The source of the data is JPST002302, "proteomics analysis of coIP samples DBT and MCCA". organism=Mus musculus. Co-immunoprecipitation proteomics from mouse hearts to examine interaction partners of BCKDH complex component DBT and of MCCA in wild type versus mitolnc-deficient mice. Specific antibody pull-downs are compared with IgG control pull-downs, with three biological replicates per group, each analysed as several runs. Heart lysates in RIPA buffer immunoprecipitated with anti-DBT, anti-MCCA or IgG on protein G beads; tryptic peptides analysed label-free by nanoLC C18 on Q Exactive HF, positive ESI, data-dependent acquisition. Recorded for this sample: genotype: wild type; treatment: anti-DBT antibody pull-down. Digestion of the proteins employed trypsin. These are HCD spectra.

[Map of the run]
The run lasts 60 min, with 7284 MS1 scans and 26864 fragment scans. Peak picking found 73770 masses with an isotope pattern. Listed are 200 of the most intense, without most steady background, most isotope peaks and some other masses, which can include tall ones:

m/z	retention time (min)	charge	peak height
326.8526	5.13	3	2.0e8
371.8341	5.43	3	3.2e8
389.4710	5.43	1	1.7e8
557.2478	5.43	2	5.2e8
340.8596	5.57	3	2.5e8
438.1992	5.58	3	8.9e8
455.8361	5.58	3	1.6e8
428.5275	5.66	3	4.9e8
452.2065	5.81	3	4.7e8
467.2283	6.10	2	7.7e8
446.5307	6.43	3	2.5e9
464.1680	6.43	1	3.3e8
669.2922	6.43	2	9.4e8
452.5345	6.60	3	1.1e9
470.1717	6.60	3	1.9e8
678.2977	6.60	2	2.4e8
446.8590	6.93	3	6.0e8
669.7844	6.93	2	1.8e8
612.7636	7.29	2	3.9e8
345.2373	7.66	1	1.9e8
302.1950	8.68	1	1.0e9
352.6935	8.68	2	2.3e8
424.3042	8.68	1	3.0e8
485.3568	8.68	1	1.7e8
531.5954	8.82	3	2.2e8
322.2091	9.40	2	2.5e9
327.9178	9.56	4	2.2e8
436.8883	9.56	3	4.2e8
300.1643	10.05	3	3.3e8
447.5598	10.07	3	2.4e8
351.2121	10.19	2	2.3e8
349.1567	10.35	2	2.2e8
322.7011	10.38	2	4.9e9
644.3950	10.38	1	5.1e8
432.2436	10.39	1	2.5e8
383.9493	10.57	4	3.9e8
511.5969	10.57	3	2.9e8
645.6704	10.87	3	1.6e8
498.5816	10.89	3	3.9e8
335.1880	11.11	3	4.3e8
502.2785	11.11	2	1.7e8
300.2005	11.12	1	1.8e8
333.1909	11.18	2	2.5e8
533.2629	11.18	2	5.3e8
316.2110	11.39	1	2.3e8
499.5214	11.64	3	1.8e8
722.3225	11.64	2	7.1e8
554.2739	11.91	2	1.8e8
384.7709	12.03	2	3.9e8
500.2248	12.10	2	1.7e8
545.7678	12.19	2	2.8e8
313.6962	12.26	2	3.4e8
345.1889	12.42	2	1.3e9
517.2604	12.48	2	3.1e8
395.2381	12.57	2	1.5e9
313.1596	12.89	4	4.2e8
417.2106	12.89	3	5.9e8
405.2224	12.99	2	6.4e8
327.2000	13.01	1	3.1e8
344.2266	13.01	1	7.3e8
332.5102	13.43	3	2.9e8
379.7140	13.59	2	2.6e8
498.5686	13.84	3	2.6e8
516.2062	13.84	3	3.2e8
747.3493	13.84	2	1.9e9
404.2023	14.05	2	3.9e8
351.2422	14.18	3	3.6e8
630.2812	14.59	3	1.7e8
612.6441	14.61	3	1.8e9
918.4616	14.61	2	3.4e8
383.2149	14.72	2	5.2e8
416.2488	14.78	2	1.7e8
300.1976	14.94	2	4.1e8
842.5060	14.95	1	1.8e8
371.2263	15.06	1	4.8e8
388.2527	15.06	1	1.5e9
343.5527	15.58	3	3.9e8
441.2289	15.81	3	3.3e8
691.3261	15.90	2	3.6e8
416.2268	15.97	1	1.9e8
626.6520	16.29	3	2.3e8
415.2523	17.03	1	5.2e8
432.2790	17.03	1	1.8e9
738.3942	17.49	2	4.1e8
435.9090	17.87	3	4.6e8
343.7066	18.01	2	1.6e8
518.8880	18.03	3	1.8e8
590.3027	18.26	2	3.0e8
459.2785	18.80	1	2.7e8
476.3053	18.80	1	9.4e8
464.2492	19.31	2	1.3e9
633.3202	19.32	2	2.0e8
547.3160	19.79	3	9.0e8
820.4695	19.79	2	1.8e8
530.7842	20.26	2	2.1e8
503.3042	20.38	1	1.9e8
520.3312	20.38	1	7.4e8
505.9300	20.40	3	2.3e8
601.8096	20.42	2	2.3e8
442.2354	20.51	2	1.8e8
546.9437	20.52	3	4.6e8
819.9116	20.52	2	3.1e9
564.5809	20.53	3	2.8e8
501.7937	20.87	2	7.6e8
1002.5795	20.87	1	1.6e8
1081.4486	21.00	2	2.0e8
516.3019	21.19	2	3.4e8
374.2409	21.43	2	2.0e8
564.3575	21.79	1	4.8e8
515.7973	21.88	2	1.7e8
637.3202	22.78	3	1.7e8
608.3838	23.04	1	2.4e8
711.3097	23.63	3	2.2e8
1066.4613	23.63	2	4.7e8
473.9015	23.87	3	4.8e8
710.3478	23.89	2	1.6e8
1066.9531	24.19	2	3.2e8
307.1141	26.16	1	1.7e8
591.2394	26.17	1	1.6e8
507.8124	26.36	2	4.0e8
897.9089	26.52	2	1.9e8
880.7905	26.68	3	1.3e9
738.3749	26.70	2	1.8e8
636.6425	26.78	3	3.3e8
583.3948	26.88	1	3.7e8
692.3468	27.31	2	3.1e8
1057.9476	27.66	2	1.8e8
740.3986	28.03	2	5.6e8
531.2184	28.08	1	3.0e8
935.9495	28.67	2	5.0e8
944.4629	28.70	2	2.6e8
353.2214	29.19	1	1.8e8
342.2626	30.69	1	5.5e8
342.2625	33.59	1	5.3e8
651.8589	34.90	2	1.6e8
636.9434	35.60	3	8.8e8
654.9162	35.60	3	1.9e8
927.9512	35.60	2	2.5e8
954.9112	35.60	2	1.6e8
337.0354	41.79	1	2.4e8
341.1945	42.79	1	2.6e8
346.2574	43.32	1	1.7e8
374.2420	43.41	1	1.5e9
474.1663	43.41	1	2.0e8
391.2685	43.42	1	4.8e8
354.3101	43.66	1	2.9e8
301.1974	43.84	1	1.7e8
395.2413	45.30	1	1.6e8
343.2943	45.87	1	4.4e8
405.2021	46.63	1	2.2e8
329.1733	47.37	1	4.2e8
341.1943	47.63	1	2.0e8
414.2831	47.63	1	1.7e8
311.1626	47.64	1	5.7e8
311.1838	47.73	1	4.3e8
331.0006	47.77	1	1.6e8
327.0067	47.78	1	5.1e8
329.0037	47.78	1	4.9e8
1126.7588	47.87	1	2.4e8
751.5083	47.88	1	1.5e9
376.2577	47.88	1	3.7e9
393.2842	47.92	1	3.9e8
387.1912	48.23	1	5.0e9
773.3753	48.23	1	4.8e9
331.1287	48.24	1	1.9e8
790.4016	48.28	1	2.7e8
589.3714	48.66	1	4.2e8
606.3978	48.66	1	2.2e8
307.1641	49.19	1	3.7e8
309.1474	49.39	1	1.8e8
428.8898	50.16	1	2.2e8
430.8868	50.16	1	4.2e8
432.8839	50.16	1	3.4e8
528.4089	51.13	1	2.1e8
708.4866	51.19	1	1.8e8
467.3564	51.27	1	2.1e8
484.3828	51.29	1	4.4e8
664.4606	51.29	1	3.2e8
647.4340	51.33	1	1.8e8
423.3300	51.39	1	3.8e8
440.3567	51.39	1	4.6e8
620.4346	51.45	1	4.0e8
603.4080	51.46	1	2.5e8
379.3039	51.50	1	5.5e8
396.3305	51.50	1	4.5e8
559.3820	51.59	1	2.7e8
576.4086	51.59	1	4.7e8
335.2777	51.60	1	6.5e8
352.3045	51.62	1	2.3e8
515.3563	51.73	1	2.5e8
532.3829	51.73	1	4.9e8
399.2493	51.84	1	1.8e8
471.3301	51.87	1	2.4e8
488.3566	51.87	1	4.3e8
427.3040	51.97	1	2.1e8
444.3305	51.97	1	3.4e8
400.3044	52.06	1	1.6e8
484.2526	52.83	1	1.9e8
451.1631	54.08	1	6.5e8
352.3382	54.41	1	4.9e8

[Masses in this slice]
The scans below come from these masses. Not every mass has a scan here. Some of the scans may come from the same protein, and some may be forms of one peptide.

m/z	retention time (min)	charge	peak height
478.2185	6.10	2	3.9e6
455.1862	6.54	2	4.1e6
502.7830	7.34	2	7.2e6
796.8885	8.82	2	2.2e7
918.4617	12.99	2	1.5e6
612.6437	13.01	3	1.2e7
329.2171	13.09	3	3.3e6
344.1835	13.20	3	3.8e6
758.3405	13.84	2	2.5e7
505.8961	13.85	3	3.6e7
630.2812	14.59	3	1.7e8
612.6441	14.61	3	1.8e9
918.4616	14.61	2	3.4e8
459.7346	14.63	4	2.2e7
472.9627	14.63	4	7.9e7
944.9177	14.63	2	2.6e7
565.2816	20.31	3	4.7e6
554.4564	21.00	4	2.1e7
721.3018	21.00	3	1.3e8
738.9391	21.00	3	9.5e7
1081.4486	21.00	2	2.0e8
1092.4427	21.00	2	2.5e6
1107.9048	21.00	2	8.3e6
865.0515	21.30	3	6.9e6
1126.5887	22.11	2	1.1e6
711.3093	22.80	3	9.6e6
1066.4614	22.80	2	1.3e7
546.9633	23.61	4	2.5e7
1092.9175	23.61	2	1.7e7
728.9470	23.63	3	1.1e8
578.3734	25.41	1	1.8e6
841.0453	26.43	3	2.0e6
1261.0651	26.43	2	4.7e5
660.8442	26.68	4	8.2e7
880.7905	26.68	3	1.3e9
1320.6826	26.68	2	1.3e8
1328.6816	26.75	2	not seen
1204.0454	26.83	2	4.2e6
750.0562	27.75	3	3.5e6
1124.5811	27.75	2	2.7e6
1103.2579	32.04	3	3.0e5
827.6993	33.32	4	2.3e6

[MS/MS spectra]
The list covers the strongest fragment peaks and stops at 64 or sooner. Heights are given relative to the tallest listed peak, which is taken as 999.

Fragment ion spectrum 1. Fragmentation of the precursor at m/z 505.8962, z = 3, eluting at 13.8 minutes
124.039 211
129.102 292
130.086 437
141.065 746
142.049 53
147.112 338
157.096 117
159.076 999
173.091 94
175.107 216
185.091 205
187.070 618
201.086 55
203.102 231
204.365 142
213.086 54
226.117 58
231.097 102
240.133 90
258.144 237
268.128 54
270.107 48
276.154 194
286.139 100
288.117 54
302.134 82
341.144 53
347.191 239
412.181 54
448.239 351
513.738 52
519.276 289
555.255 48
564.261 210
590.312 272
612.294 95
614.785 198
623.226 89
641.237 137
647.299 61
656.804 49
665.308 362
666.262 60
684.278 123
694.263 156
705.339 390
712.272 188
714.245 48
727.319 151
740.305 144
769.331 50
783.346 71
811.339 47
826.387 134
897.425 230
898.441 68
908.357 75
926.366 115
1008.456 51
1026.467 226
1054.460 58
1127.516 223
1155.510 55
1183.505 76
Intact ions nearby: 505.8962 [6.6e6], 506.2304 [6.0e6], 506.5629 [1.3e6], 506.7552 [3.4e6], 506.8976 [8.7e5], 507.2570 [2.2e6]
Fragment ions: 147.112 [y1 +K], 276.154 [y2 +E], 347.191 [y3 +A], 448.239 [y4 +T], 519.276 [y5 +A], 590.312 [y6 +A], 705.339 [y7 +D], 1026.467 [y10 +E(+21.98)AV], 513.738 [y10++], 1127.516 [y11 +T], 564.261 [y11++], 614.785 [y12++ +T], 665.308 [y13++ +T], 187.070 [b2 +GE], 288.117 [b3 +T], 641.237 [b6 +TTE(+21.98)], 712.272 [b7 +A], 811.339 [b8 +V], 926.366 [b9 +D], 129.102 [y1-H2O], 130.086 [y1-NH3], 258.144 [y2-H2O], 1008.456 [y10-H2O], 555.255 [y11-H2O++], 270.107 [b3-H2O], 623.226 [b6-H2O], 694.263 [b7-H2O], 908.357 [b9-H2O], 159.076 [a2], 684.278 [a7], 783.346 [a8], 173.091 [internal AT], 175.107 [internal TT-CO], 185.091 [internal TT-H2O], 201.086 [internal AE], 203.102 [internal TT], 213.086 [internal ET-H2O], 231.097 [internal ET], 286.139 [internal AVD], 302.134 [internal TAE]
ID: GETTTEAVDAATAEK with a sodium ion in place of a proton (+21.982 Da) (unlocalised) (0.90)

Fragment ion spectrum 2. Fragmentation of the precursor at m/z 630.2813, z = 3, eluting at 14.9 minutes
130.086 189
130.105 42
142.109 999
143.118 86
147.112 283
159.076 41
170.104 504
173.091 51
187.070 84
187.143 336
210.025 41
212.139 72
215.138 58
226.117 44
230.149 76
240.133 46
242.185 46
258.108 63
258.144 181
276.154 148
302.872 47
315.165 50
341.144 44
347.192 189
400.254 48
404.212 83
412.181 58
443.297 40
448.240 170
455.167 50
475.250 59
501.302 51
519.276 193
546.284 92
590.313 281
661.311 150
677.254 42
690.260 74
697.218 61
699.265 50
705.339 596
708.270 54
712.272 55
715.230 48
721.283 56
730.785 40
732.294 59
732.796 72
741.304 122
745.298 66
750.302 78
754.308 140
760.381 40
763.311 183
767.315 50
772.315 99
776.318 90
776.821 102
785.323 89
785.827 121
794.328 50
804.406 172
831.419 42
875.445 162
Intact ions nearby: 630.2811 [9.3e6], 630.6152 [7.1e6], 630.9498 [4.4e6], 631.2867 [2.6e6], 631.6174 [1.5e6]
Against scan 1, this peptide measures about 373.16 Da heavier. The peaks in common include that scan's y1, y2, y3, y4, y5, y6 and y7.
Fragment ions: 147.112 [y1 +K], 276.154 [y2 +E], 347.192 [y3 +A], 448.240 [y4 +T], 519.276 [y5 +A], 590.313 [y6 +A], 705.339 [y7 +D], 804.406 [y8 +V], 875.445 [y9 +A], 745.298 [y14++], 215.138 [b2 +TL], 400.254 [b4 +KG], 130.086 [y1-NH3], 258.144 [y2-H2O], 763.311 [b15-NH3++], 187.143 [a2], 159.076 [internal DA-CO], 173.091 [internal AT], 187.070 [internal DA], 242.185 [internal LK], 258.108 [internal DAA], 315.165 [internal AATA]
ID: TLKGETTTEAVDAATAEK + an iron(III) ion in place of three protons (+52.911 Da) (site open) (0.90)

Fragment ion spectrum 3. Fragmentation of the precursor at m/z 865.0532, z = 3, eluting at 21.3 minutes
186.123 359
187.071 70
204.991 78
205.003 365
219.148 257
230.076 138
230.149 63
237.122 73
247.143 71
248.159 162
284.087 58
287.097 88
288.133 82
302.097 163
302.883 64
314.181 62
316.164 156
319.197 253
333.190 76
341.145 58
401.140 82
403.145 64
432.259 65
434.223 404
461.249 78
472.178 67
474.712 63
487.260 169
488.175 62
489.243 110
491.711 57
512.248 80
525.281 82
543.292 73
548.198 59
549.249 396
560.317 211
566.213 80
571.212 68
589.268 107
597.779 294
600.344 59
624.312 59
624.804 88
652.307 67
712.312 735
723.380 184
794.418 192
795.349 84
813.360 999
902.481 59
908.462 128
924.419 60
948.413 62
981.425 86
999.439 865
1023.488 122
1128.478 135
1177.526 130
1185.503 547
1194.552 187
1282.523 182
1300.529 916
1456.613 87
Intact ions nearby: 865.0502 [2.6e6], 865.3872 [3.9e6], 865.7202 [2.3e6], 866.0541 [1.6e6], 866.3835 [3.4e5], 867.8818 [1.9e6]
Fragment ions: 248.159 [y2 +TK], 319.197 [y3 +A], 434.223 [y4 +D], 549.249 [y5 +D], 712.312 [y6 +Y], 813.360 [y7 +T], 999.439 [y8 +W], 1128.478 [y9 +E], 1185.503 [y10 +G], 1300.529 [y11 +D], 1456.613 [y13 +GV], 247.143 [b2 +VF], 432.259 [b3 +K(+57.02)], 560.317 [b4 +Q], 723.380 [b5 +Y], 794.418 [b6 +A], 908.462 [b7 +N], 1023.488 [b8 +D], 512.248 [b8++], 1194.552 [b10 +NG], 597.779 [b10++], 230.149 [y2-H2O], 795.349 [y7-H2O], 981.425 [y8-H2O], 491.711 [y8-NH3++], 1282.523 [y11-H2O], 543.292 [b4-NH3], 1177.526 [b10-NH3], 589.268 [b10-NH3++], 219.148 [a2], 187.071 [internal GE], 230.076 [internal ND], 284.087 [internal DGE-H2O], 287.097 [internal DNG], 288.133 [internal WT], 302.097 [internal DGE], 314.181 [internal K(+57.02)Q], 333.190 [internal FK(+57.02)], 401.140 [internal NDNG], 403.145 [internal DDAT], 461.249 [internal FK(+57.02)Q], 488.175 [internal DGEW], 624.312 [internal FK(+57.02)QY]
ID: VFK(+57.02)QYANDNGVDGEWTYDDATK (0.90)

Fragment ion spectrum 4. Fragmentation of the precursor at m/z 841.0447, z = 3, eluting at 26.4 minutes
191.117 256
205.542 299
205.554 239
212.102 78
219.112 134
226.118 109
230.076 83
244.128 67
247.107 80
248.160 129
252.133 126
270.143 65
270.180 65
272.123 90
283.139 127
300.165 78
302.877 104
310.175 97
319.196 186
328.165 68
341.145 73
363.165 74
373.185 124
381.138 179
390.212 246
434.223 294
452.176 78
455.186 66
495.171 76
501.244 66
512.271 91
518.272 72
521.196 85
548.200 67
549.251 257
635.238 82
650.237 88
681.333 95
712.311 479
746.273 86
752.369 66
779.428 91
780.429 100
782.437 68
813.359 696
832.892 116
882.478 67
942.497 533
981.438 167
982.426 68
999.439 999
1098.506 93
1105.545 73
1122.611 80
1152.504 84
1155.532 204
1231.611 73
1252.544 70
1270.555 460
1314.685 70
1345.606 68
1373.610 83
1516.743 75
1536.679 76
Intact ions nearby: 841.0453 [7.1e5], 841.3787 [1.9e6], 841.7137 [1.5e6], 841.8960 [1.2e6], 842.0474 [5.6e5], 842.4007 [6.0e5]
Fragment ions: 248.160 [y2 +TK], 319.196 [y3 +A], 434.223 [y4 +D], 549.251 [y5 +D], 712.311 [y6 +Y], 813.359 [y7 +T], 999.439 [y8 +W], 1098.506 [y9 +V], 1155.532 [y10 +G], 1270.555 [y11 +D], 219.112 [b2 +AF], 390.212 [b3 +K(+43.01)], 518.272 [b4 +Q], 681.333 [b5 +Y], 752.369 [b6 +A], 981.438 [b8 +ND], 1152.504 [b10 +NG], 1252.544 [y11-H2O], 373.185 [b3-NH3], 501.244 [b4-NH3], 191.117 [a2], 230.076 [internal ND], 272.123 [internal GVD], 300.165 [internal K(+43.01)Q], 363.165 [internal QYA], 495.171 [internal TYDD]
ID: AFK(+43.01)QYANDNGVDGVWTYDDATK (0.90)

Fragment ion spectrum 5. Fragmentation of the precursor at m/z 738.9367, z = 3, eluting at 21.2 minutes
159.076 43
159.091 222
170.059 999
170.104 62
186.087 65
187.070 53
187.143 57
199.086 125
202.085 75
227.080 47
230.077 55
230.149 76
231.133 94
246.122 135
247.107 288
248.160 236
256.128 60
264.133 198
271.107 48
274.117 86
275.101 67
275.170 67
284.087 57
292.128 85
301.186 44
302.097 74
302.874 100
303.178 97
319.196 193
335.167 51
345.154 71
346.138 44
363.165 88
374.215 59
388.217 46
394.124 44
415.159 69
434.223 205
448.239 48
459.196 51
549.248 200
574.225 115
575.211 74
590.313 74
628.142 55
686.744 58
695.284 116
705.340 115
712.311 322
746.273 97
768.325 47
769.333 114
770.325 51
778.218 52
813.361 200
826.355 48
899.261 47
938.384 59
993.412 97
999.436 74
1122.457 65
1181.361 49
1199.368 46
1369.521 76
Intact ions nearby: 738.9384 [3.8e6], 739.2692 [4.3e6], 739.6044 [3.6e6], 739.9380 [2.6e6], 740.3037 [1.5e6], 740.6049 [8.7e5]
Relative to scan 3, this peptide measures about 378.35 Da lighter. The peaks in common include scan 3's y2, y3, y4, y5, y6, y7 and y8.
Fragment ions: 248.160 [y2 +TK], 319.196 [y3 +A], 434.223 [y4 +D], 549.248 [y5 +D], 712.311 [y6 +Y], 813.361 [y7 +T], 999.436 [y8 +W], 292.128 [b2 +QY], 363.165 [b3 +A], 230.149 [y2-H2O], 231.133 [y2-NH3], 301.186 [y3-H2O], 695.284 [y6-NH3], 274.117 [b2-H2O], 275.101 [b2-NH3], 345.154 [b3-H2O], 346.138 [b3-NH3], 459.196 [b4-H2O], 264.133 [a2], 335.167 [a3], 159.076 [internal GE-CO], 186.087 [internal AN], 187.070 [internal GE], 284.087 [internal DGE-H2O], 302.097 [internal DGE], 394.124 [internal YDD], 159.091 [imm. W]
ID: QYANDNGVDGEWTYDDATK and an iron(III) ion in place of three protons (+52.911 Da), position not fixed by the fragments (0.90)

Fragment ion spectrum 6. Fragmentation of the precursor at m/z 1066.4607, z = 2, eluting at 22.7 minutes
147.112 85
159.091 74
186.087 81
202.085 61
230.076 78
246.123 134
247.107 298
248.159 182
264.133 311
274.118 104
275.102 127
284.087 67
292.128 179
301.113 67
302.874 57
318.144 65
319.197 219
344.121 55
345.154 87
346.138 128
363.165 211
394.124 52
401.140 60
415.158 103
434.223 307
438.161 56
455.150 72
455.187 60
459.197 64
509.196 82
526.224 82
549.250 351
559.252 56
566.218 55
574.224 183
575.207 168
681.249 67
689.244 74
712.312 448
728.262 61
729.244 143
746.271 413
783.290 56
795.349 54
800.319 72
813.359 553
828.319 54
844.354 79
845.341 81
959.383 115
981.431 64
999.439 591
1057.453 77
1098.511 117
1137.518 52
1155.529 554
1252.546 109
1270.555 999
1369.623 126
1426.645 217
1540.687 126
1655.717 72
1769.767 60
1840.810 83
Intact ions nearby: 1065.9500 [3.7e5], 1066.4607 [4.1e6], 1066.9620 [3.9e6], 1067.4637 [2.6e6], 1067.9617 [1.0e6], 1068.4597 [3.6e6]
Relative to scan 4, the neutral mass is about 389.21 Da lighter. Shared peaks include that scan's y4, y5, y6, y7, y8, y9, y10 and y11. Moved by the same mass: that scan's b5 to 292.128 (b2 here), b6 to 363.165 (b3 here).
Fragment ions: 147.112 [y1 +K], 248.159 [y2 +T], 319.197 [y3 +A], 434.223 [y4 +D], 549.250 [y5 +D], 712.312 [y6 +Y], 813.359 [y7 +T], 999.439 [y8 +W], 1098.511 [y9 +V], 1155.529 [y10 +G], 1270.555 [y11 +D], 1369.623 [y12 +V], 1426.645 [y13 +G], 1540.687 [y14 +N], 1655.717 [y15 +D], 1769.767 [y16 +N], 292.128 [b2 +QY], 363.165 [b3 +A], 795.349 [y7-H2O], 981.431 [y8-H2O], 1137.518 [y10-H2O], 1252.546 [y11-H2O], 274.118 [b2-H2O], 275.102 [b2-NH3], 345.154 [b3-H2O], 346.138 [b3-NH3], 459.197 [b4-H2O], 574.224 [b5-H2O], 575.207 [b5-NH3], 689.244 [b6-NH3], 746.271 [b7-NH3], 844.354 [b8-H2O], 845.341 [b8-NH3], 959.383 [b9-H2O], 264.133 [a2], 1057.453 [parent-H2O++], 186.087 [internal AN], 230.076 [internal ND], 301.113 [internal AND], 344.121 [internal NDN], 394.124 [internal YDD], 401.140 [internal NDNG], 415.158 [internal ANDN], 159.091 [imm. W]
ID: QYANDNGVDGVWTYDDATK (0.99)

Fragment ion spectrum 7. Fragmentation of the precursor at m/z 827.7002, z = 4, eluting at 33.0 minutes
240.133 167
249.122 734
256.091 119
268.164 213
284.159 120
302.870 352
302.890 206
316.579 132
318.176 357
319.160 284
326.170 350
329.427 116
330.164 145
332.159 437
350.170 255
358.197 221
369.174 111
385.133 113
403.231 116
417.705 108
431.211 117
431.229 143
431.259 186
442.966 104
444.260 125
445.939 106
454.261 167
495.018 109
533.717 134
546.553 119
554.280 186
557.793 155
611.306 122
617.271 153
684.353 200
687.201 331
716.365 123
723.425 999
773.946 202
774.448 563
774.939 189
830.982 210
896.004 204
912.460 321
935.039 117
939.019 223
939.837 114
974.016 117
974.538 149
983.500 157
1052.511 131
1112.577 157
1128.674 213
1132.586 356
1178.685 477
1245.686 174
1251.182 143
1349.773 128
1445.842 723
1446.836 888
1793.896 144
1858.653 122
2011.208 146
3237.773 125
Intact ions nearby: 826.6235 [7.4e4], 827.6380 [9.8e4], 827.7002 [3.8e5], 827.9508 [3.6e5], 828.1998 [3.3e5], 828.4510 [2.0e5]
Fragment ions: -
ID: no confident match

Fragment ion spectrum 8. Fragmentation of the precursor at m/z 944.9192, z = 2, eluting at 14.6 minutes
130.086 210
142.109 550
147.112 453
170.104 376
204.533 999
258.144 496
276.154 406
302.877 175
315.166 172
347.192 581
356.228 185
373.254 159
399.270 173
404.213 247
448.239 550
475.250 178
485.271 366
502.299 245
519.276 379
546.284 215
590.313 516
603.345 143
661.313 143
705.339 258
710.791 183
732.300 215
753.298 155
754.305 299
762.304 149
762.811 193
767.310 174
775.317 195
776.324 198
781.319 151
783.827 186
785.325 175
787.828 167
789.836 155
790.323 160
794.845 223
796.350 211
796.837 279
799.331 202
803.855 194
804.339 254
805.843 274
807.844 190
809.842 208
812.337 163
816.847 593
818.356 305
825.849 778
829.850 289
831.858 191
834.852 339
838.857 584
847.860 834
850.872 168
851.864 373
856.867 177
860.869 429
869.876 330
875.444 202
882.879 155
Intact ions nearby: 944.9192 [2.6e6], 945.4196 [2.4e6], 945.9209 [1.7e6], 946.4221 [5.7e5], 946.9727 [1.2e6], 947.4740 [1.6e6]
Fragment ions: 147.112 [y1 +K], 276.154 [y2 +E], 347.192 [y3 +A], 448.239 [y4 +T], 519.276 [y5 +A], 590.313 [y6 +A], 705.339 [y7 +D], 875.444 [y9 +AV], 130.086 [y1-NH3], 258.144 [y2-H2O], 315.166 [internal AATA]
ID: TLKGETTTEAVDAATAEK and an iron(III) ion in place of three protons (+52.911 Da), position not fixed by the fragments (0.40); something unlisted (0.60)

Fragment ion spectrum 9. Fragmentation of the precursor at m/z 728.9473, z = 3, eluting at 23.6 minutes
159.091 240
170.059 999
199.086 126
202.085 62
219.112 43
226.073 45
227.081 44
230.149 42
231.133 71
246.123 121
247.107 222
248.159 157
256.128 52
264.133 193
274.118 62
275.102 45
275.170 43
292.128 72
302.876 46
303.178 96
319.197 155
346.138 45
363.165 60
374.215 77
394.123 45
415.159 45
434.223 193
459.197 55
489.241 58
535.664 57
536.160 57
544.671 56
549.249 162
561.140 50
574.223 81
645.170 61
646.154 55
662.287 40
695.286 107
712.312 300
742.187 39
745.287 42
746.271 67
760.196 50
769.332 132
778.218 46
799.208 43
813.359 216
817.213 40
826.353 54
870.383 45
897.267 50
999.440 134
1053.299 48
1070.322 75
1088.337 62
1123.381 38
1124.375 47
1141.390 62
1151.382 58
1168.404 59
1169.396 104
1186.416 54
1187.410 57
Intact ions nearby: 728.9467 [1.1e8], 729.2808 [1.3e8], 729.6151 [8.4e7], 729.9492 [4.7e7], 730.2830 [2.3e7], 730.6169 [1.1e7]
Relative to scan 6, the neutral mass is about 52.91 Da heavier. Shared peaks include scan 6's b3, y2, y3, y4, y5, y6, y7 and y8.
Fragment ions: 248.159 [y2 +TK], 319.197 [y3 +A], 434.223 [y4 +D], 549.249 [y5 +D], 712.312 [y6 +Y], 813.359 [y7 +T], 999.440 [y8 +W], 292.128 [b2 +QY], 363.165 [b3 +A], 230.149 [y2-H2O], 231.133 [y2-NH3], 695.286 [y6-NH3], 274.118 [b2-H2O], 275.102 [b2-NH3], 346.138 [b3-NH3], 459.197 [b4-H2O], 897.267 [b8-H2O], 264.133 [a2], 394.123 [internal YDD], 159.091 [imm. W]
ID: QYANDNGVDGVWTYDDATK with an iron(III) ion in place of three protons (+52.911 Da); the site is not settled (0.90)

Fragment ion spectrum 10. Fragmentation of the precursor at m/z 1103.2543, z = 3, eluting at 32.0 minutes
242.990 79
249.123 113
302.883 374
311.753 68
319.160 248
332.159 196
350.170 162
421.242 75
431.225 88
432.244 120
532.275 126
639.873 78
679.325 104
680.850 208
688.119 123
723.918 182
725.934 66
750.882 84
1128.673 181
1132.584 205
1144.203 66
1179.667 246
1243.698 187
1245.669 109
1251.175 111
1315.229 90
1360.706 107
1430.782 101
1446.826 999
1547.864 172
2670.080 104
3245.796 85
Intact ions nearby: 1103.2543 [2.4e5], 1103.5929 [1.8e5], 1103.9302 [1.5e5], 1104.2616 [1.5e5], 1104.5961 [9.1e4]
Fragment ions: -
ID: no reliable match

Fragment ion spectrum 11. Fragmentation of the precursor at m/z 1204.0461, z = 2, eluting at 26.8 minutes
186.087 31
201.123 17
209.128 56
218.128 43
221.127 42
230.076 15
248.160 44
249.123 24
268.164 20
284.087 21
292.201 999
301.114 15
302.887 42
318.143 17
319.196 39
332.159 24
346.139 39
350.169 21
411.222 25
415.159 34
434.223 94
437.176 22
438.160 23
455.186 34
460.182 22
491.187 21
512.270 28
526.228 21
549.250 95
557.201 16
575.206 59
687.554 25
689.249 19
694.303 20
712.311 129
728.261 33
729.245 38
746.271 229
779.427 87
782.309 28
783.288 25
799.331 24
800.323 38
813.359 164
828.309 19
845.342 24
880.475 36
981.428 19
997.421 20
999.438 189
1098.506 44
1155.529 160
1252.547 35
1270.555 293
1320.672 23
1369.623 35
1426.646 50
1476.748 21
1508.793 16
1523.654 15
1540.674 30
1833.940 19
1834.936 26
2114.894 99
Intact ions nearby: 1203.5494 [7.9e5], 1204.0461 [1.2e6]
Relative to scan 6, this peptide measures about 275.17 Da heavier. The peaks in common include that scan's y7, y8, y9, y10, y11, y12, y13 and y14.
Fragment ions: 248.160 [y2 +TK], 319.196 [y3 +A], 434.223 [y4 +D], 549.250 [y5 +D], 712.311 [y6 +Y], 813.359 [y7 +T], 999.438 [y8 +W], 1098.506 [y9 +V], 1155.529 [y10 +G], 1270.555 [y11 +D], 1369.623 [y12 +V], 1426.646 [y13 +G], 1540.674 [y14 +N], 1252.547 [b11], 694.303 [y6-H2O], 1523.654 [y14-NH3], 2114.894 [y19-NH3], 301.114 [internal AND], 415.159 [internal ANDN]
ID: FKQYANDNGVDGVWTYDDATK (0.99)

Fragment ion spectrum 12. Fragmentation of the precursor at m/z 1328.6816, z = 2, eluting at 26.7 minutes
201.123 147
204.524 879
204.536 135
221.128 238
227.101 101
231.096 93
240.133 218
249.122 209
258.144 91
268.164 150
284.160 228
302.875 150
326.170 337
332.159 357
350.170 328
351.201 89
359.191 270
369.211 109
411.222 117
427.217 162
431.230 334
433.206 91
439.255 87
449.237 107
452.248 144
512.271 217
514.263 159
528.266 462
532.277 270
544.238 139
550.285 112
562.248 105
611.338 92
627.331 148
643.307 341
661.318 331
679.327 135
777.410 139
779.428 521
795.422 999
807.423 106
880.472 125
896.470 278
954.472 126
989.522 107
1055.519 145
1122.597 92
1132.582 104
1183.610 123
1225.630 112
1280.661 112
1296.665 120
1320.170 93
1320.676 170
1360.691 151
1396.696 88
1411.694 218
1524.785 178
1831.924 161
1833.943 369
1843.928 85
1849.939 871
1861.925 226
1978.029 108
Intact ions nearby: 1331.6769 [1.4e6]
Fragment ions: 411.222 [y3 +TYK], 512.271 [y4 +T], 611.338 [y5 +V], 795.422 [y7 +P(+15.99)A], 896.470 [y8 +T], 1225.630 [y11 +SEL], 1296.665 [y12 +A], 1411.694 [y13 +D], 1524.785 [y14 +I], 1849.939 [y17 +PEV], 1978.029 [y18 +K], 989.522 [y18++], 249.122 [b2 +TF], 350.170 [b3 +T], 449.237 [b4 +V], 550.285 [b5 +T], 679.327 [b6 +E], 807.423 [b7 +K], 1132.582 [b10 +PEV], 1360.691 [b12 +ID], 1861.925 [b17], 777.410 [y7-H2O], 1831.924 [y17-H2O], 332.159 [b3-H2O], 431.230 [b4-H2O], 532.277 [b5-H2O], 661.318 [b6-H2O], 1843.928 [b17-H2O], 221.128 [a2], 779.428 [a7], 1833.943 [a17], 1320.170 [parent-NH3++], 201.123 [internal TV], 227.101 [internal PE], 231.096 [internal TE], 240.133 [internal EK-H2O], 258.144 [internal EK], 284.160 [internal P(+15.99)AV], 326.170 [internal PEV], 359.191 [internal TEK], 439.255 [internal PEVI], 1320.676 [parent-NH3++ isotope]
ID: TFTVTEKPEVIDASELTP(+15.99)AVTTYK (0.35); something unlisted (0.65)

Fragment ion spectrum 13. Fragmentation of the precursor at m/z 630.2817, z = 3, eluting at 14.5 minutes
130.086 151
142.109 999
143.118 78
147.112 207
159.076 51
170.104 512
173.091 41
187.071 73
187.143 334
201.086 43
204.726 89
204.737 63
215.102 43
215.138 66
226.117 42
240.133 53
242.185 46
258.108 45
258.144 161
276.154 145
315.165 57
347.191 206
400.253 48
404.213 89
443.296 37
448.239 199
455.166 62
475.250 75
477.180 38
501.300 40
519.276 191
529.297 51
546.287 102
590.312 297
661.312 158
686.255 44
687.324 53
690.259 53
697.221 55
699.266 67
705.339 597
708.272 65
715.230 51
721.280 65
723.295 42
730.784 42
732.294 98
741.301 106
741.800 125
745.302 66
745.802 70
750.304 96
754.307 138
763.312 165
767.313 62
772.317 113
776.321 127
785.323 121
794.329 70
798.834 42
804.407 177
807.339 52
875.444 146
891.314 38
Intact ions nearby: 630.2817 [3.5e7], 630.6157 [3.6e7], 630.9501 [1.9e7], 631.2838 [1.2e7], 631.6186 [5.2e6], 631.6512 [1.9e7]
The same precursor as scan 2 and at about the same time. Recurring here: that scan's y3, y4, y5, y6, y7, y8, y9 and y14++.
Fragment ions: 147.112 [y1 +K], 276.154 [y2 +E], 347.191 [y3 +A], 448.239 [y4 +T], 519.276 [y5 +A], 590.312 [y6 +A], 705.339 [y7 +D], 804.407 [y8 +V], 875.444 [y9 +A], 745.302 [y14++], 215.138 [b2 +TL], 400.253 [b4 +KG], 807.339 [b16++], 130.086 [y1-NH3], 258.144 [y2-H2O], 687.324 [y7-H2O], 763.312 [b15-NH3++], 798.834 [b16-NH3++], 187.143 [a2], 159.076 [internal DA-CO], 173.091 [internal AT], 187.071 [internal DA], 201.086 [internal EA], 215.102 [internal VD], 242.185 [internal LK], 258.108 [internal DAA], 315.165 [internal AATA], 745.802 [y14++ isotope]
ID: TLKGETTTEAVDAATAEK plus an iron(III) ion in place of three protons (+52.911 Da), site not determined (0.90)

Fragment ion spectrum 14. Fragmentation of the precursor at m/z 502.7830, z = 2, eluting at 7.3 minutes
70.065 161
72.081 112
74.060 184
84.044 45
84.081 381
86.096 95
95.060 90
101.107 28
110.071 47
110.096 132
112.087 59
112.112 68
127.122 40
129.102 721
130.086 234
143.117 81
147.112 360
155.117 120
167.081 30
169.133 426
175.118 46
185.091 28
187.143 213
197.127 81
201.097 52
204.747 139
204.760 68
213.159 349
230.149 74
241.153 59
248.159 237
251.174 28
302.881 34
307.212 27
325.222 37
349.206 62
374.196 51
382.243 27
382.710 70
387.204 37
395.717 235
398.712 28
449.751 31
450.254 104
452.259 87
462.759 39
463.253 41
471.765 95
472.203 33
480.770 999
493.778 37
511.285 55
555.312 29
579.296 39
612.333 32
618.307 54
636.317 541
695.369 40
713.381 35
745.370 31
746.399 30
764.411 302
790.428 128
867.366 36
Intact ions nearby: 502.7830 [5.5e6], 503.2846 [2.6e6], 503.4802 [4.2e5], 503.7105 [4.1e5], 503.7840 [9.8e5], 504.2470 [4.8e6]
Fragment ions: 147.112 [y1 +K], 248.159 [y2 +T], 349.206 [y3 +T], 450.254 [y4 +T], 579.296 [y5 +E], 636.317 [y6 +G], 764.411 [y7 +K], 382.710 [y7++], 241.153 [b2 +(+26.02)-TL], 555.312 [b5 +KGE], 129.102 [y1-H2O], 130.086 [y1-NH3], 230.149 [y2-H2O], 618.307 [y6-H2O], 746.399 [y7-H2O], 374.196 [y7-NH3++], 213.159 [a2], 493.778 [parent-H2O++], 74.060 [imm. T], 84.044 [imm. E-H2O], 84.081 [imm. K-NH3], 86.096 [imm. L/I], 101.107 [imm. K]
ID: (+26.02)-TLKGETTTK (0.75); something unlisted (0.25)

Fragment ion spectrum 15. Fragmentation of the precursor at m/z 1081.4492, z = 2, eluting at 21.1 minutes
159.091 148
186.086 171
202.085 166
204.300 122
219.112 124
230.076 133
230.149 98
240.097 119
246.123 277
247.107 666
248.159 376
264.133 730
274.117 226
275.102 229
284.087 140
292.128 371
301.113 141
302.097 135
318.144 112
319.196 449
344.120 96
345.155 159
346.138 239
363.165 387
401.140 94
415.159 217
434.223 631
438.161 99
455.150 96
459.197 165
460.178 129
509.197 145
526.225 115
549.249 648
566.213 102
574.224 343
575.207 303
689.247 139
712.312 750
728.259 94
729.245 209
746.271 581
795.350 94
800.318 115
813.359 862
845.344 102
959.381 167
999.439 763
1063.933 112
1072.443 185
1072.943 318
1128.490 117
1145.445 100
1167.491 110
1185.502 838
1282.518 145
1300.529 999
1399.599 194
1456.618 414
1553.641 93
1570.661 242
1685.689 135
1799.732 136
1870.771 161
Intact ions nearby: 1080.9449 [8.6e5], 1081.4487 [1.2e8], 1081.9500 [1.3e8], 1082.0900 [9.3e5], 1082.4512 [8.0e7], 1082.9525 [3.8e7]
Relative to scan 5, the neutral mass is about 52.90 Da lighter. The peaks in common include scan 5's b3, y2, y3, y4, y5, y6, y7 and y8.
Fragment ions: 248.159 [y2 +TK], 319.196 [y3 +A], 434.223 [y4 +D], 549.249 [y5 +D], 712.312 [y6 +Y], 813.359 [y7 +T], 999.439 [y8 +W], 1128.490 [y9 +E], 1185.502 [y10 +G], 1300.529 [y11 +D], 1399.599 [y12 +V], 1456.618 [y13 +G], 1570.661 [y14 +N], 1685.689 [y15 +D], 1799.732 [y16 +N], 1870.771 [y17 +A], 292.128 [b2 +QY], 363.165 [b3 +A], 230.149 [y2-H2O], 795.350 [y7-H2O], 1167.491 [y10-H2O], 1282.518 [y11-H2O], 1553.641 [y14-NH3], 274.117 [b2-H2O], 275.102 [b2-NH3], 345.155 [b3-H2O], 346.138 [b3-NH3], 459.197 [b4-H2O], 460.178 [b4-NH3], 574.224 [b5-H2O], 575.207 [b5-NH3], 689.247 [b6-NH3], 746.271 [b7-NH3], 845.344 [b8-NH3], 959.381 [b9-H2O], 1145.445 [b11-H2O], 264.133 [a2], 1072.443 [parent-H2O++], 1072.943 [parent-NH3++], 186.086 [internal AN], 230.076 [internal ND], 284.087 [internal DGE-H2O], 301.113 [internal AND], 302.097 [internal DGE], 344.120 [internal NDN], 401.140 [internal NDNG], 415.159 [internal ANDN], 159.091 [imm. W]
ID: QYANDNGVDGEWTYDDATK (0.99)

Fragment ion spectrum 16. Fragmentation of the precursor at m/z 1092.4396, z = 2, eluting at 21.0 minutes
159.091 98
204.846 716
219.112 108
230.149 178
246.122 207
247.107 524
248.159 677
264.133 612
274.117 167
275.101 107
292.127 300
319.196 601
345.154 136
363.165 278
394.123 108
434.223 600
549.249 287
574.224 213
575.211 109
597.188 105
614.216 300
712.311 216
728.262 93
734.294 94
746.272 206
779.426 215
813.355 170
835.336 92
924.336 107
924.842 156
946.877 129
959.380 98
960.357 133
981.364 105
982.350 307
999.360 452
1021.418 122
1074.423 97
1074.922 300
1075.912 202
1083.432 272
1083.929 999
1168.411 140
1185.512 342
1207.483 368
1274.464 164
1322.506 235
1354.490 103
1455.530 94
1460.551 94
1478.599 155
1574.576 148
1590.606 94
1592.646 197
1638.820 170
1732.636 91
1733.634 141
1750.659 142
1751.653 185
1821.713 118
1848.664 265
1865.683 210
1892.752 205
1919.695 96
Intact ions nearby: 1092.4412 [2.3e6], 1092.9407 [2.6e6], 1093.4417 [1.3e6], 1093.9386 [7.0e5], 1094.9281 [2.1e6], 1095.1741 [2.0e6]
Fragment ions: -
ID: no confident match

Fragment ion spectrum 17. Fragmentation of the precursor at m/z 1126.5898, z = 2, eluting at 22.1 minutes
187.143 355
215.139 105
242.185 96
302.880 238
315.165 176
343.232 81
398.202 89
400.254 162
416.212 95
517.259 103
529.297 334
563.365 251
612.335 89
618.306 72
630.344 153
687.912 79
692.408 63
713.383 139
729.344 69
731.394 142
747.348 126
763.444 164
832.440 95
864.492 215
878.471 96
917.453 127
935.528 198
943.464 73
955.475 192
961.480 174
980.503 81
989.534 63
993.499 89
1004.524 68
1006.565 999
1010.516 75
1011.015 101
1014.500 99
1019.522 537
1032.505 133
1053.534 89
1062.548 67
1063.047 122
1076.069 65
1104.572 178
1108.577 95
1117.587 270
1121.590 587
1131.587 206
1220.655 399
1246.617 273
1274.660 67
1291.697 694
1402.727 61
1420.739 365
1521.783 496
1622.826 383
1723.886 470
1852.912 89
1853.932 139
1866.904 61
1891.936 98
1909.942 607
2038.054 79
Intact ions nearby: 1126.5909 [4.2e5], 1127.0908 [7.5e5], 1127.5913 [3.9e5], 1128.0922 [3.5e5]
Fragment ions: 563.365 [y4], 692.408 [y5 +E], 763.444 [y6 +A], 864.492 [y7 +T], 935.528 [y8 +A], 1006.565 [y9 +A], 1121.590 [y10 +D], 1220.655 [y11 +V], 1291.697 [y12 +A], 1420.739 [y13 +E], 1521.783 [y14 +T], 1622.826 [y15 +T], 1723.886 [y16 +T], 1852.912 [y17 +E], 1909.942 [y18 +G], 955.475 [y18++], 2038.054 [y19 +K], 1019.522 [y19++], 1076.069 [y20++ +L], 215.139 [b2 +TL], 343.232 [b3 +K], 400.254 [b4 +G], 529.297 [b5 +E], 630.344 [b6 +T], 731.394 [b7 +T], 832.440 [b8 +T], 961.480 [b9 +E], 1032.505 [b10 +A], 1131.587 [b11 +V], 1246.617 [b12 +D], 1053.534 [b20++], 989.534 [y9-NH3], 1104.572 [y10-NH3], 1274.660 [y12-NH3], 1402.727 [y13-H2O], 1891.936 [y18-H2O], 1010.516 [y19-H2O++], 1011.015 [y19-NH3++], 612.335 [b6-H2O], 713.383 [b7-H2O], 943.464 [b9-H2O], 1014.500 [b10-H2O], 187.143 [a2], 1004.524 [a10], 1117.587 [parent-H2O++], 242.185 [internal LK], 315.165 [internal KGE], 416.212 [internal KGET]
ID: TLKGETTTEAVDAATAEK(+42.01)VFK (0.45); something unlisted (0.55)

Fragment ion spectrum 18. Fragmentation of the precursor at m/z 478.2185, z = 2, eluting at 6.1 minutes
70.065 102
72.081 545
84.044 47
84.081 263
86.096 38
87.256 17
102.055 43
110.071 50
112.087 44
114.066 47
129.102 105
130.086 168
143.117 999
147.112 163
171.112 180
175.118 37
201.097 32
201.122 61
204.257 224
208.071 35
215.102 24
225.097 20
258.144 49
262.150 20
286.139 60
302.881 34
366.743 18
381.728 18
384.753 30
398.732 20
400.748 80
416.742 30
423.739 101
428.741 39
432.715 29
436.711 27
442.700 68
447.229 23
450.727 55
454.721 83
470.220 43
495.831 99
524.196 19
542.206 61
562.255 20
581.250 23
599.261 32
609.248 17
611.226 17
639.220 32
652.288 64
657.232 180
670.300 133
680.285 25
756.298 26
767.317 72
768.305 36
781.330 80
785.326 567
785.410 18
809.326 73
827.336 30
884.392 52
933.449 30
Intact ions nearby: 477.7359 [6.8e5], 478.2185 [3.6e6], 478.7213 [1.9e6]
Fragment ions: 147.112 [y1 +K], 599.261 [y5], 670.300 [y6 +A], 785.326 [y7 +D], 884.392 [y8 +V], 442.700 [y8++], 171.112 [b2 +AV], 286.139 [b3 +D], 609.248 [b6 +AE(+21.98)T], 680.285 [b7 +A], 809.326 [b8 +E], 129.102 [y1-H2O], 130.086 [y1-NH3], 581.250 [y5-H2O], 652.288 [y6-H2O], 767.317 [y7-H2O], 768.305 [y7-NH3], 143.117 [a2], 258.144 [a3], 781.330 [a8], 215.102 [internal VD], 72.081 [imm. V], 84.044 [imm. E-H2O], 84.081 [imm. K-NH3], 102.055 [imm. E]
ID: AVDAETAEK, carrying a sodium ion in place of a proton (+21.982 Da) at an undetermined site (0.90)

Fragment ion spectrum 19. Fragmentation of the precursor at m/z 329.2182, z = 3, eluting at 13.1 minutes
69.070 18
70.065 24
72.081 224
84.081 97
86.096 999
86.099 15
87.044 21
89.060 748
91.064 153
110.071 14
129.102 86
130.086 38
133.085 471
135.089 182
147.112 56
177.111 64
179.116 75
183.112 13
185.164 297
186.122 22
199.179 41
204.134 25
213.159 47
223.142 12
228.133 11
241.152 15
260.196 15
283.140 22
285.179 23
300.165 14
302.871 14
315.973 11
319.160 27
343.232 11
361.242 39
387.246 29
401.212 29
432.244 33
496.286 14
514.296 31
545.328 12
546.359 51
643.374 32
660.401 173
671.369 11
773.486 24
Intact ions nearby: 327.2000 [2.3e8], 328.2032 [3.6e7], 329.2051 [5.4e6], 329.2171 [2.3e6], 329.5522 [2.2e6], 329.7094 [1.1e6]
Fragment ions: 147.112 [y1 +K], 260.196 [y2 +L], 361.242 [y3 +T], 546.359 [y5 +GK], 660.401 [y6 +N], 773.486 [y7 +I], 387.246 [y7++], 213.159 [b2 +LV], 129.102 [y1-H2O], 130.086 [y1-NH3], 343.232 [y3-H2O], 643.374 [y6-NH3], 185.164 [a2], 186.122 [internal GK], 228.133 [internal IN], 300.165 [internal NGK], 401.212 [internal NGKT], 72.081 [imm. V], 84.081 [imm. K-NH3], 86.096 [imm. L/I]
ID: LVINGKTLK (0.99)

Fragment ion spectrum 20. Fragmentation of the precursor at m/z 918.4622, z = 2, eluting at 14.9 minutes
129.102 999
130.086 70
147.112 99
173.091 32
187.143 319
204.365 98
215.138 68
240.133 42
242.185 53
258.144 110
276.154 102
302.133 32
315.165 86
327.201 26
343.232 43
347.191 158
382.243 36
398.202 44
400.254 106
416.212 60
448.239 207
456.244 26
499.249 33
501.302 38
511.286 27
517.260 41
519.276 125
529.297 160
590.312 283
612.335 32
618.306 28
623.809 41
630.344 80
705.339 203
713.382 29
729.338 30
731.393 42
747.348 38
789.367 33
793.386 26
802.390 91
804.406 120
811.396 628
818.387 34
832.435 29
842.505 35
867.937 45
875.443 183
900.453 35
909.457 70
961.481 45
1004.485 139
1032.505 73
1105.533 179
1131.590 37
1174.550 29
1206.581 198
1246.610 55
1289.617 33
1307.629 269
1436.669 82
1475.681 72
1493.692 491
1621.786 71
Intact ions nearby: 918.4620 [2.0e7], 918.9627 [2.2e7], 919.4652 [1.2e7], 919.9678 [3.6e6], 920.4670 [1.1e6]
Compared with scan 2, this peptide measures about 52.91 Da lighter. Shared peaks include that scan's y2, y3, y4, y5, y6, y7, y8 and y9.
Fragment ions: 147.112 [y1 +K], 276.154 [y2 +E], 347.191 [y3 +A], 448.239 [y4 +T], 519.276 [y5 +A], 590.312 [y6 +A], 705.339 [y7 +D], 804.406 [y8 +V], 875.443 [y9 +A], 1004.485 [y10 +E], 1105.533 [y11 +T], 1206.581 [y12 +T], 1307.629 [y13 +T], 1436.669 [y14 +E], 1493.692 [y15 +G], 747.348 [y15++], 1621.786 [y16 +K], 811.396 [y16++], 867.937 [y17++ +L], 215.138 [b2 +TL], 343.232 [b3 +K], 400.254 [b4 +G], 529.297 [b5 +E], 630.344 [b6 +T], 731.393 [b7 +T], 832.435 [b8 +T], 961.481 [b9 +E], 1131.590 [b11 +AV], 1246.610 [b12 +D], 623.809 [b12++], 129.102 [y1-H2O], 130.086 [y1-NH3], 258.144 [y2-H2O], 1289.617 [y13-H2O], 1475.681 [y15-H2O], 802.390 [y16-H2O++], 382.243 [b4-H2O], 511.286 [b5-H2O], 612.335 [b6-H2O], 713.382 [b7-H2O], 187.143 [a2], 501.302 [a5], 909.457 [parent-H2O++], 173.091 [internal AT], 242.185 [internal LK], 302.133 [internal TEA], 315.165 [internal KGE], 416.212 [internal KGET]
ID: TLKGETTTEAVDAATAEK (0.99)

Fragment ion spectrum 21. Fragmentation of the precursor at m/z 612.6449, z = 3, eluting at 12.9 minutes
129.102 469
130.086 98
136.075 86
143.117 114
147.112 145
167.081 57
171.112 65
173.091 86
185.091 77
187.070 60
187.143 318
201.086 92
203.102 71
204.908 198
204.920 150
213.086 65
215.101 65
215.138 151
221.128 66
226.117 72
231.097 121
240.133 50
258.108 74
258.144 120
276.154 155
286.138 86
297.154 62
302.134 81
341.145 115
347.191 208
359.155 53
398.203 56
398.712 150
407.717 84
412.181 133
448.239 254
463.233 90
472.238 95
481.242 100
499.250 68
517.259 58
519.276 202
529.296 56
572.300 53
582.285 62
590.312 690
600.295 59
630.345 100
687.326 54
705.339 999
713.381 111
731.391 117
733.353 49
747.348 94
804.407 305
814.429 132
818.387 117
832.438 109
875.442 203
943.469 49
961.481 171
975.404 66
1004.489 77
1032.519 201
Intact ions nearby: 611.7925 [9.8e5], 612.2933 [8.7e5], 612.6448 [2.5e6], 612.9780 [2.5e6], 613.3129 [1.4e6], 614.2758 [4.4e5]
Same neutral mass as scan 20, in a different charge state, but 2 min earlier. Recurring here: scan 20's y4, y5, y6, y7, y8, y9, y10 and y15++.
Fragment ions: 147.112 [y1 +K], 276.154 [y2 +E], 347.191 [y3 +A], 448.239 [y4 +T], 519.276 [y5 +A], 590.312 [y6 +A], 705.339 [y7 +D], 804.407 [y8 +V], 875.442 [y9 +A], 1004.489 [y10 +E], 747.348 [y15++], 215.138 [b2 +TL], 529.296 [b5 +KGE], 630.345 [b6 +T], 731.391 [b7 +T], 832.438 [b8 +T], 961.481 [b9 +E], 481.242 [b9++], 1032.519 [b10 +A], 129.102 [y1-H2O], 130.086 [y1-NH3], 258.144 [y2-H2O], 572.300 [y6-H2O], 687.326 [y7-H2O], 713.381 [b7-H2O], 814.429 [b8-H2O], 407.717 [b8-H2O++], 943.469 [b9-H2O], 472.238 [b9-H2O++], 187.143 [a2], 143.117 [internal AV-CO], 171.112 [internal AV], 173.091 [internal AT], 185.091 [internal TT-H2O], 187.070 [internal GE], 201.086 [internal EA], 203.102 [internal TT], 213.086 [internal ET-H2O], 215.101 [internal VD], 231.097 [internal ET], 258.108 [internal DAA], 286.138 [internal AVD], 302.134 [internal TEA], 359.155 [internal DAAT]
ID: TLKGETTTEAVDAATAEK (0.99)

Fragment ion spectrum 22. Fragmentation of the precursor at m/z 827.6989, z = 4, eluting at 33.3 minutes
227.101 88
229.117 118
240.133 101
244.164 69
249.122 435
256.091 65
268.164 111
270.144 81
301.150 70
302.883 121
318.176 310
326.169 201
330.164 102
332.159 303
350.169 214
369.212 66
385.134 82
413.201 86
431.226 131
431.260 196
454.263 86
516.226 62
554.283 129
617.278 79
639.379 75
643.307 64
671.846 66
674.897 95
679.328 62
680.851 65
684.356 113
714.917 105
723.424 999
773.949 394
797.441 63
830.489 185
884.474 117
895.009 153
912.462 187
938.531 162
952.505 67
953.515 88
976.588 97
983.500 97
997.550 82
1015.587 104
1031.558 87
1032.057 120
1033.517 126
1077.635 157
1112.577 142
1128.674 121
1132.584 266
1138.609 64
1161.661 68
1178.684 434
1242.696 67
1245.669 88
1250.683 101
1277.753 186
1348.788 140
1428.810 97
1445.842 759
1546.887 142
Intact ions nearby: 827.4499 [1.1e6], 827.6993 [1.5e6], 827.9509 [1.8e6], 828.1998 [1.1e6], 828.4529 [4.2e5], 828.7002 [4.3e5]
Fragment ions: 318.176 [y3 +NGK], 431.260 [y4 +I], 1032.057 [y19++], 249.122 [b2 +TF], 350.169 [b3 +T], 679.328 [b6 +VTE], 1033.517 [b9 +KPE], 1132.584 [b10 +V], 1245.669 [b11 +I], 680.851 [b12++ +D], 301.150 [y3-NH3], 1161.661 [y10-H2O], 1428.810 [y13-H2O], 714.917 [y13-H2O++], 332.159 [b3-H2O], 431.226 [b4-H2O], 671.846 [b12-H2O++], 268.164 [internal PAV], 270.144 [internal TPA], 326.169 [internal PEV], 330.164 [internal VTE], 369.212 [internal TPAV], 454.263 [internal KPEV], 554.283 [internal PEVID]
ID: TFTVTEKPEVIDASELTPAVTTYK(+43.01)LVINGK (0.35); something unlisted (0.65)

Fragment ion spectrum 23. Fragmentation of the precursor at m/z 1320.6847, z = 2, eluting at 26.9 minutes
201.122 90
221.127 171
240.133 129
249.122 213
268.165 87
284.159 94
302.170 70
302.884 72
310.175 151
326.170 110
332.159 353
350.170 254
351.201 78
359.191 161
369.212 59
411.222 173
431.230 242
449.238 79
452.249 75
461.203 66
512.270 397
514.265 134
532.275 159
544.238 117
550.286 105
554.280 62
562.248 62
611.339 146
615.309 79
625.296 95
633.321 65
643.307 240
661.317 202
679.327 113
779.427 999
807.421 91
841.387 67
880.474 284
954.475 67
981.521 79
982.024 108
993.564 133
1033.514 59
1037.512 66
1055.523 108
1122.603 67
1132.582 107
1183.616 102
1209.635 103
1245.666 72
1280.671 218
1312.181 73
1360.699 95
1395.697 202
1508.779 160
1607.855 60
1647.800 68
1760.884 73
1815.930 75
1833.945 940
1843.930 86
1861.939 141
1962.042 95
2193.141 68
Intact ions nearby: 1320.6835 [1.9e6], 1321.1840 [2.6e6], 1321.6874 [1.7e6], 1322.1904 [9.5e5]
Fragment ions: 310.175 [y2 +YK], 411.222 [y3 +T], 512.270 [y4 +T], 611.339 [y5 +V], 779.427 [y7 +PA], 880.474 [y8 +T], 993.564 [y9 +L], 1122.603 [y10 +E], 1209.635 [y11 +S], 1280.671 [y12 +A], 1395.697 [y13 +D], 1508.779 [y14 +I], 1607.855 [y15 +V], 1833.945 [y17 +PE], 1962.042 [y18 +K], 981.521 [y18++], 249.122 [b2 +TF], 350.170 [b3 +T], 449.238 [b4 +V], 550.286 [b5 +T], 679.327 [b6 +E], 807.421 [b7 +K], 1033.514 [b9 +PE], 1132.582 [b10 +V], 1245.666 [b11 +I], 1360.699 [b12 +D], 1647.800 [b15 +ASE], 1760.884 [b16 +L], 1861.939 [b17 +T], 1815.930 [y17-H2O], 332.159 [b3-H2O], 431.230 [b4-H2O], 532.275 [b5-H2O], 661.317 [b6-H2O], 1843.930 [b17-H2O], 221.127 [a2], 201.122 [internal TV], 268.165 [internal PAV], 284.159 [internal TVT-H2O], 302.170 [internal TVT], 326.170 [internal PEV], 359.191 [internal TEK], 369.212 [internal TPAV], 554.280 [internal PEVID], 633.321 [internal PAVTTY], 982.024 [y18++ isotope]
ID: TFTVTEKPEVIDASELTPAVTTYK (0.99)

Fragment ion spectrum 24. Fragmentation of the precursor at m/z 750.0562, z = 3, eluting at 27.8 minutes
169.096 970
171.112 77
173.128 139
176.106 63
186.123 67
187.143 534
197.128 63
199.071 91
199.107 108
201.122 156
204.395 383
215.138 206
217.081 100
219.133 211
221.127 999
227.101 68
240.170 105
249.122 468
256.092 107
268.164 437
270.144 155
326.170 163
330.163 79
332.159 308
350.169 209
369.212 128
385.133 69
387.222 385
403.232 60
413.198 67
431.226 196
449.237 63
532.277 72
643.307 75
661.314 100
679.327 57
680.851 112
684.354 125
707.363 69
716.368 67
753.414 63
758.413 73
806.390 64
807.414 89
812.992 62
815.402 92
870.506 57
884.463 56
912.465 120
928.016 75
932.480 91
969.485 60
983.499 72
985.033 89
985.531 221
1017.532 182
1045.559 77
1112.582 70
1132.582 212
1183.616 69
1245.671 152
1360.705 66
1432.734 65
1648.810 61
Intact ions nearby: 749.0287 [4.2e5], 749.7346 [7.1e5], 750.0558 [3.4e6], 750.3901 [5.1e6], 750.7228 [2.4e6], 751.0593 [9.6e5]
Relative to scan 23, this peptide measures about 392.21 Da lighter. Shared peaks include that scan's b2, b3, b4, b6, b7, b10, b11 and b12. Shifted by that mass: scan 23's y5 to 219.133 (y2 here), y7 to 387.222 (y4 here).
Fragment ions: 219.133 [y2 +VT], 387.222 [y4 +PA], 249.122 [b2 +TF], 350.169 [b3 +T], 449.237 [b4 +V], 679.327 [b6 +TE], 807.414 [b7 +K], 1132.582 [b10 +PEV], 1245.671 [b11 +I], 1360.705 [b12 +D], 680.851 [b12++], 716.368 [b13++ +A], 201.122 [y2-H2O], 369.212 [y4-H2O], 332.159 [b3-H2O], 431.226 [b4-H2O], 532.277 [b5-H2O], 661.314 [b6-H2O], 707.363 [b13-H2O++], 815.402 [b15-H2O++], 221.127 [a2], 169.096 [internal PA], 171.112 [internal AV], 187.143 [internal LT-CO], 197.128 [internal LT-H2O], 199.071 [internal SE-H2O], 199.107 [internal TP], 215.138 [internal LT], 217.081 [internal SE], 227.101 [internal PE], 268.164 [internal PAV], 270.144 [internal TPA], 326.170 [internal PEV], 330.163 [internal VTE]
ID: TFTVTEKPEVIDASELTPAVT (0.99)

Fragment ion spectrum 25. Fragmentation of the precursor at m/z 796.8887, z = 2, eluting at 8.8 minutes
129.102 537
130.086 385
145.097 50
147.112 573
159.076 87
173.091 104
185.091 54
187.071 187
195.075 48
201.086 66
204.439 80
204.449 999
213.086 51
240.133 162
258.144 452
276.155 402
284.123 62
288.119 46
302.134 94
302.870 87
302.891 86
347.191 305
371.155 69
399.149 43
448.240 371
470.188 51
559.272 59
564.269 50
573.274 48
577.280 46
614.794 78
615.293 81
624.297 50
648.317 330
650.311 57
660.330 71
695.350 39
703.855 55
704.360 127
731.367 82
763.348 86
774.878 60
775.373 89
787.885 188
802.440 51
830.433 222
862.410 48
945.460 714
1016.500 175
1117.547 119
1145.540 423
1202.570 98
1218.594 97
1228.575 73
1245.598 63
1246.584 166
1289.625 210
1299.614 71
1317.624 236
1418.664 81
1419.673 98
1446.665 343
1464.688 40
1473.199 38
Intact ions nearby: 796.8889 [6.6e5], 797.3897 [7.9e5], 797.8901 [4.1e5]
Fragment ions: -
ID: no reliable match

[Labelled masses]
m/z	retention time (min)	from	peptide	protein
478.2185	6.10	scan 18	AVDAETAEK + a sodium ion in place of a proton (+21.982 Da) (site open)	spg of Streptococcus sp., a contaminant
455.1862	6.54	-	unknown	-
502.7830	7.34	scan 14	(+26.02)-TLKGETTTK (uncertain)	spg of Streptococcus sp., a contaminant, if the peptide is right
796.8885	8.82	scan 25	unknown	-
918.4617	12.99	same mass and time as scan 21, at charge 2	TLKGETTTEAVDAATAEK	spg of Streptococcus sp., a contaminant
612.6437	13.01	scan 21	TLKGETTTEAVDAATAEK	spg of Streptococcus sp., a contaminant
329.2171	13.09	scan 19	LVINGKTLK	spg of Streptococcus sp., a contaminant
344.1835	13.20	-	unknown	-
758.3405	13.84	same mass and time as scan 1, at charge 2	GETTTEAVDAATAEK and a sodium ion in place of a proton (+21.982 Da), position not fixed by the fragments	spg of Streptococcus sp., a contaminant
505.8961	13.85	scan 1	GETTTEAVDAATAEK plus a sodium ion in place of a proton (+21.982 Da), site not determined	spg of Streptococcus sp., a contaminant
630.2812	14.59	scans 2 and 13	TLKGETTTEAVDAATAEK with an iron(III) ion in place of three protons (+52.911 Da) (unlocalised)	spg of Streptococcus sp., a contaminant
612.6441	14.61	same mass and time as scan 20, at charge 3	TLKGETTTEAVDAATAEK	spg of Streptococcus sp., a contaminant
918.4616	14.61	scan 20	TLKGETTTEAVDAATAEK	spg of Streptococcus sp., a contaminant
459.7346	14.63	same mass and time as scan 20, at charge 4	TLKGETTTEAVDAATAEK	spg of Streptococcus sp., a contaminant
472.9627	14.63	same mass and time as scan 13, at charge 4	TLKGETTTEAVDAATAEK and an iron(III) ion in place of three protons (+52.911 Da), position not fixed by the fragments	spg of Streptococcus sp., a contaminant
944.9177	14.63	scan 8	TLKGETTTEAVDAATAEK plus an iron(III) ion in place of three protons (+52.911 Da), site not determined (only a guess)	spg of Streptococcus sp., a contaminant, if the peptide is right
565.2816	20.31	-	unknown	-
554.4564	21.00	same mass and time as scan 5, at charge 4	QYANDNGVDGEWTYDDATK and an iron(III) ion in place of three protons (+52.911 Da), position not fixed by the fragments	spg of Streptococcus sp., a contaminant
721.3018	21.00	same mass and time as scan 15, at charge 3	QYANDNGVDGEWTYDDATK	spg of Streptococcus sp., a contaminant
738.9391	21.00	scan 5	QYANDNGVDGEWTYDDATK with an iron(III) ion in place of three protons (+52.911 Da) (unlocalised)	spg of Streptococcus sp., a contaminant
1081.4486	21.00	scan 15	QYANDNGVDGEWTYDDATK	spg of Streptococcus sp., a contaminant
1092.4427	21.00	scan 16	unknown	-
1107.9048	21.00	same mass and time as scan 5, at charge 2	QYANDNGVDGEWTYDDATK with an iron(III) ion in place of three protons (+52.911 Da); the site is not settled	spg of Streptococcus sp., a contaminant
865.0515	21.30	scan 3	VFK(+57.02)QYANDNGVDGEWTYDDATK	spg of Streptococcus sp., a contaminant
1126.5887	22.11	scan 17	TLKGETTTEAVDAATAEK(+42.01)VFK (only a guess)	spg of Streptococcus sp., a contaminant, if the peptide is right
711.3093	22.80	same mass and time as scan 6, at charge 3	QYANDNGVDGVWTYDDATK	spg of Streptococcus sp., a contaminant
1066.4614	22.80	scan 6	QYANDNGVDGVWTYDDATK	spg of Streptococcus sp., a contaminant
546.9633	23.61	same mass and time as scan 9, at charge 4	QYANDNGVDGVWTYDDATK plus an iron(III) ion in place of three protons (+52.911 Da), site not determined	spg of Streptococcus sp., a contaminant
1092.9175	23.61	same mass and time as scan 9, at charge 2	QYANDNGVDGVWTYDDATK with an iron(III) ion in place of three protons (+52.911 Da); the site is not settled	spg of Streptococcus sp., a contaminant
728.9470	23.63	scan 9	QYANDNGVDGVWTYDDATK with an iron(III) ion in place of three protons (+52.911 Da) (unlocalised)	spg of Streptococcus sp., a contaminant
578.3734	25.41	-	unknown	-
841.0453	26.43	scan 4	AFK(+43.01)QYANDNGVDGVWTYDDATK	spg of Streptococcus sp., a contaminant
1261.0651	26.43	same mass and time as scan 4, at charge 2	AFK(+43.01)QYANDNGVDGVWTYDDATK	spg of Streptococcus sp., a contaminant
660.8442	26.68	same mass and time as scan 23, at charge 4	TFTVTEKPEVIDASELTPAVTTYK	spg of Streptococcus sp., a contaminant
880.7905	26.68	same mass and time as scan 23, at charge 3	TFTVTEKPEVIDASELTPAVTTYK	spg of Streptococcus sp., a contaminant
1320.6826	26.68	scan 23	TFTVTEKPEVIDASELTPAVTTYK	spg of Streptococcus sp., a contaminant
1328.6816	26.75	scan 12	TFTVTEKPEVIDASELTP(+15.99)AVTTYK (only a guess)	spg of Streptococcus sp., a contaminant, if the peptide is right
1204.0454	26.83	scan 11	FKQYANDNGVDGVWTYDDATK	spg of Streptococcus sp., a contaminant
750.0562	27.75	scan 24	TFTVTEKPEVIDASELTPAVT	spg of Streptococcus sp., a contaminant
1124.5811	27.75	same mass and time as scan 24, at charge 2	TFTVTEKPEVIDASELTPAVT	spg of Streptococcus sp., a contaminant
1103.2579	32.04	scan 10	unknown	-
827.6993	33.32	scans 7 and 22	TFTVTEKPEVIDASELTPAVTTYK(+43.01)LVINGK (only a guess)	spg of Streptococcus sp., a contaminant, if the peptide is right

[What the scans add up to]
- Scans 1, 2, 3, 4, 5, 6, 9, 11, 13, 15, 18, 19, 20, 21, 23 and 24: 11 peptides of Immunoglobulin G-binding protein G (spg, P06654, Streptococcus sp.), a common contaminant. These scans cover residues 237-309 and 316-346 of its 448 residues. Scans 8, 12, 14, 17 and 22 may belong here too.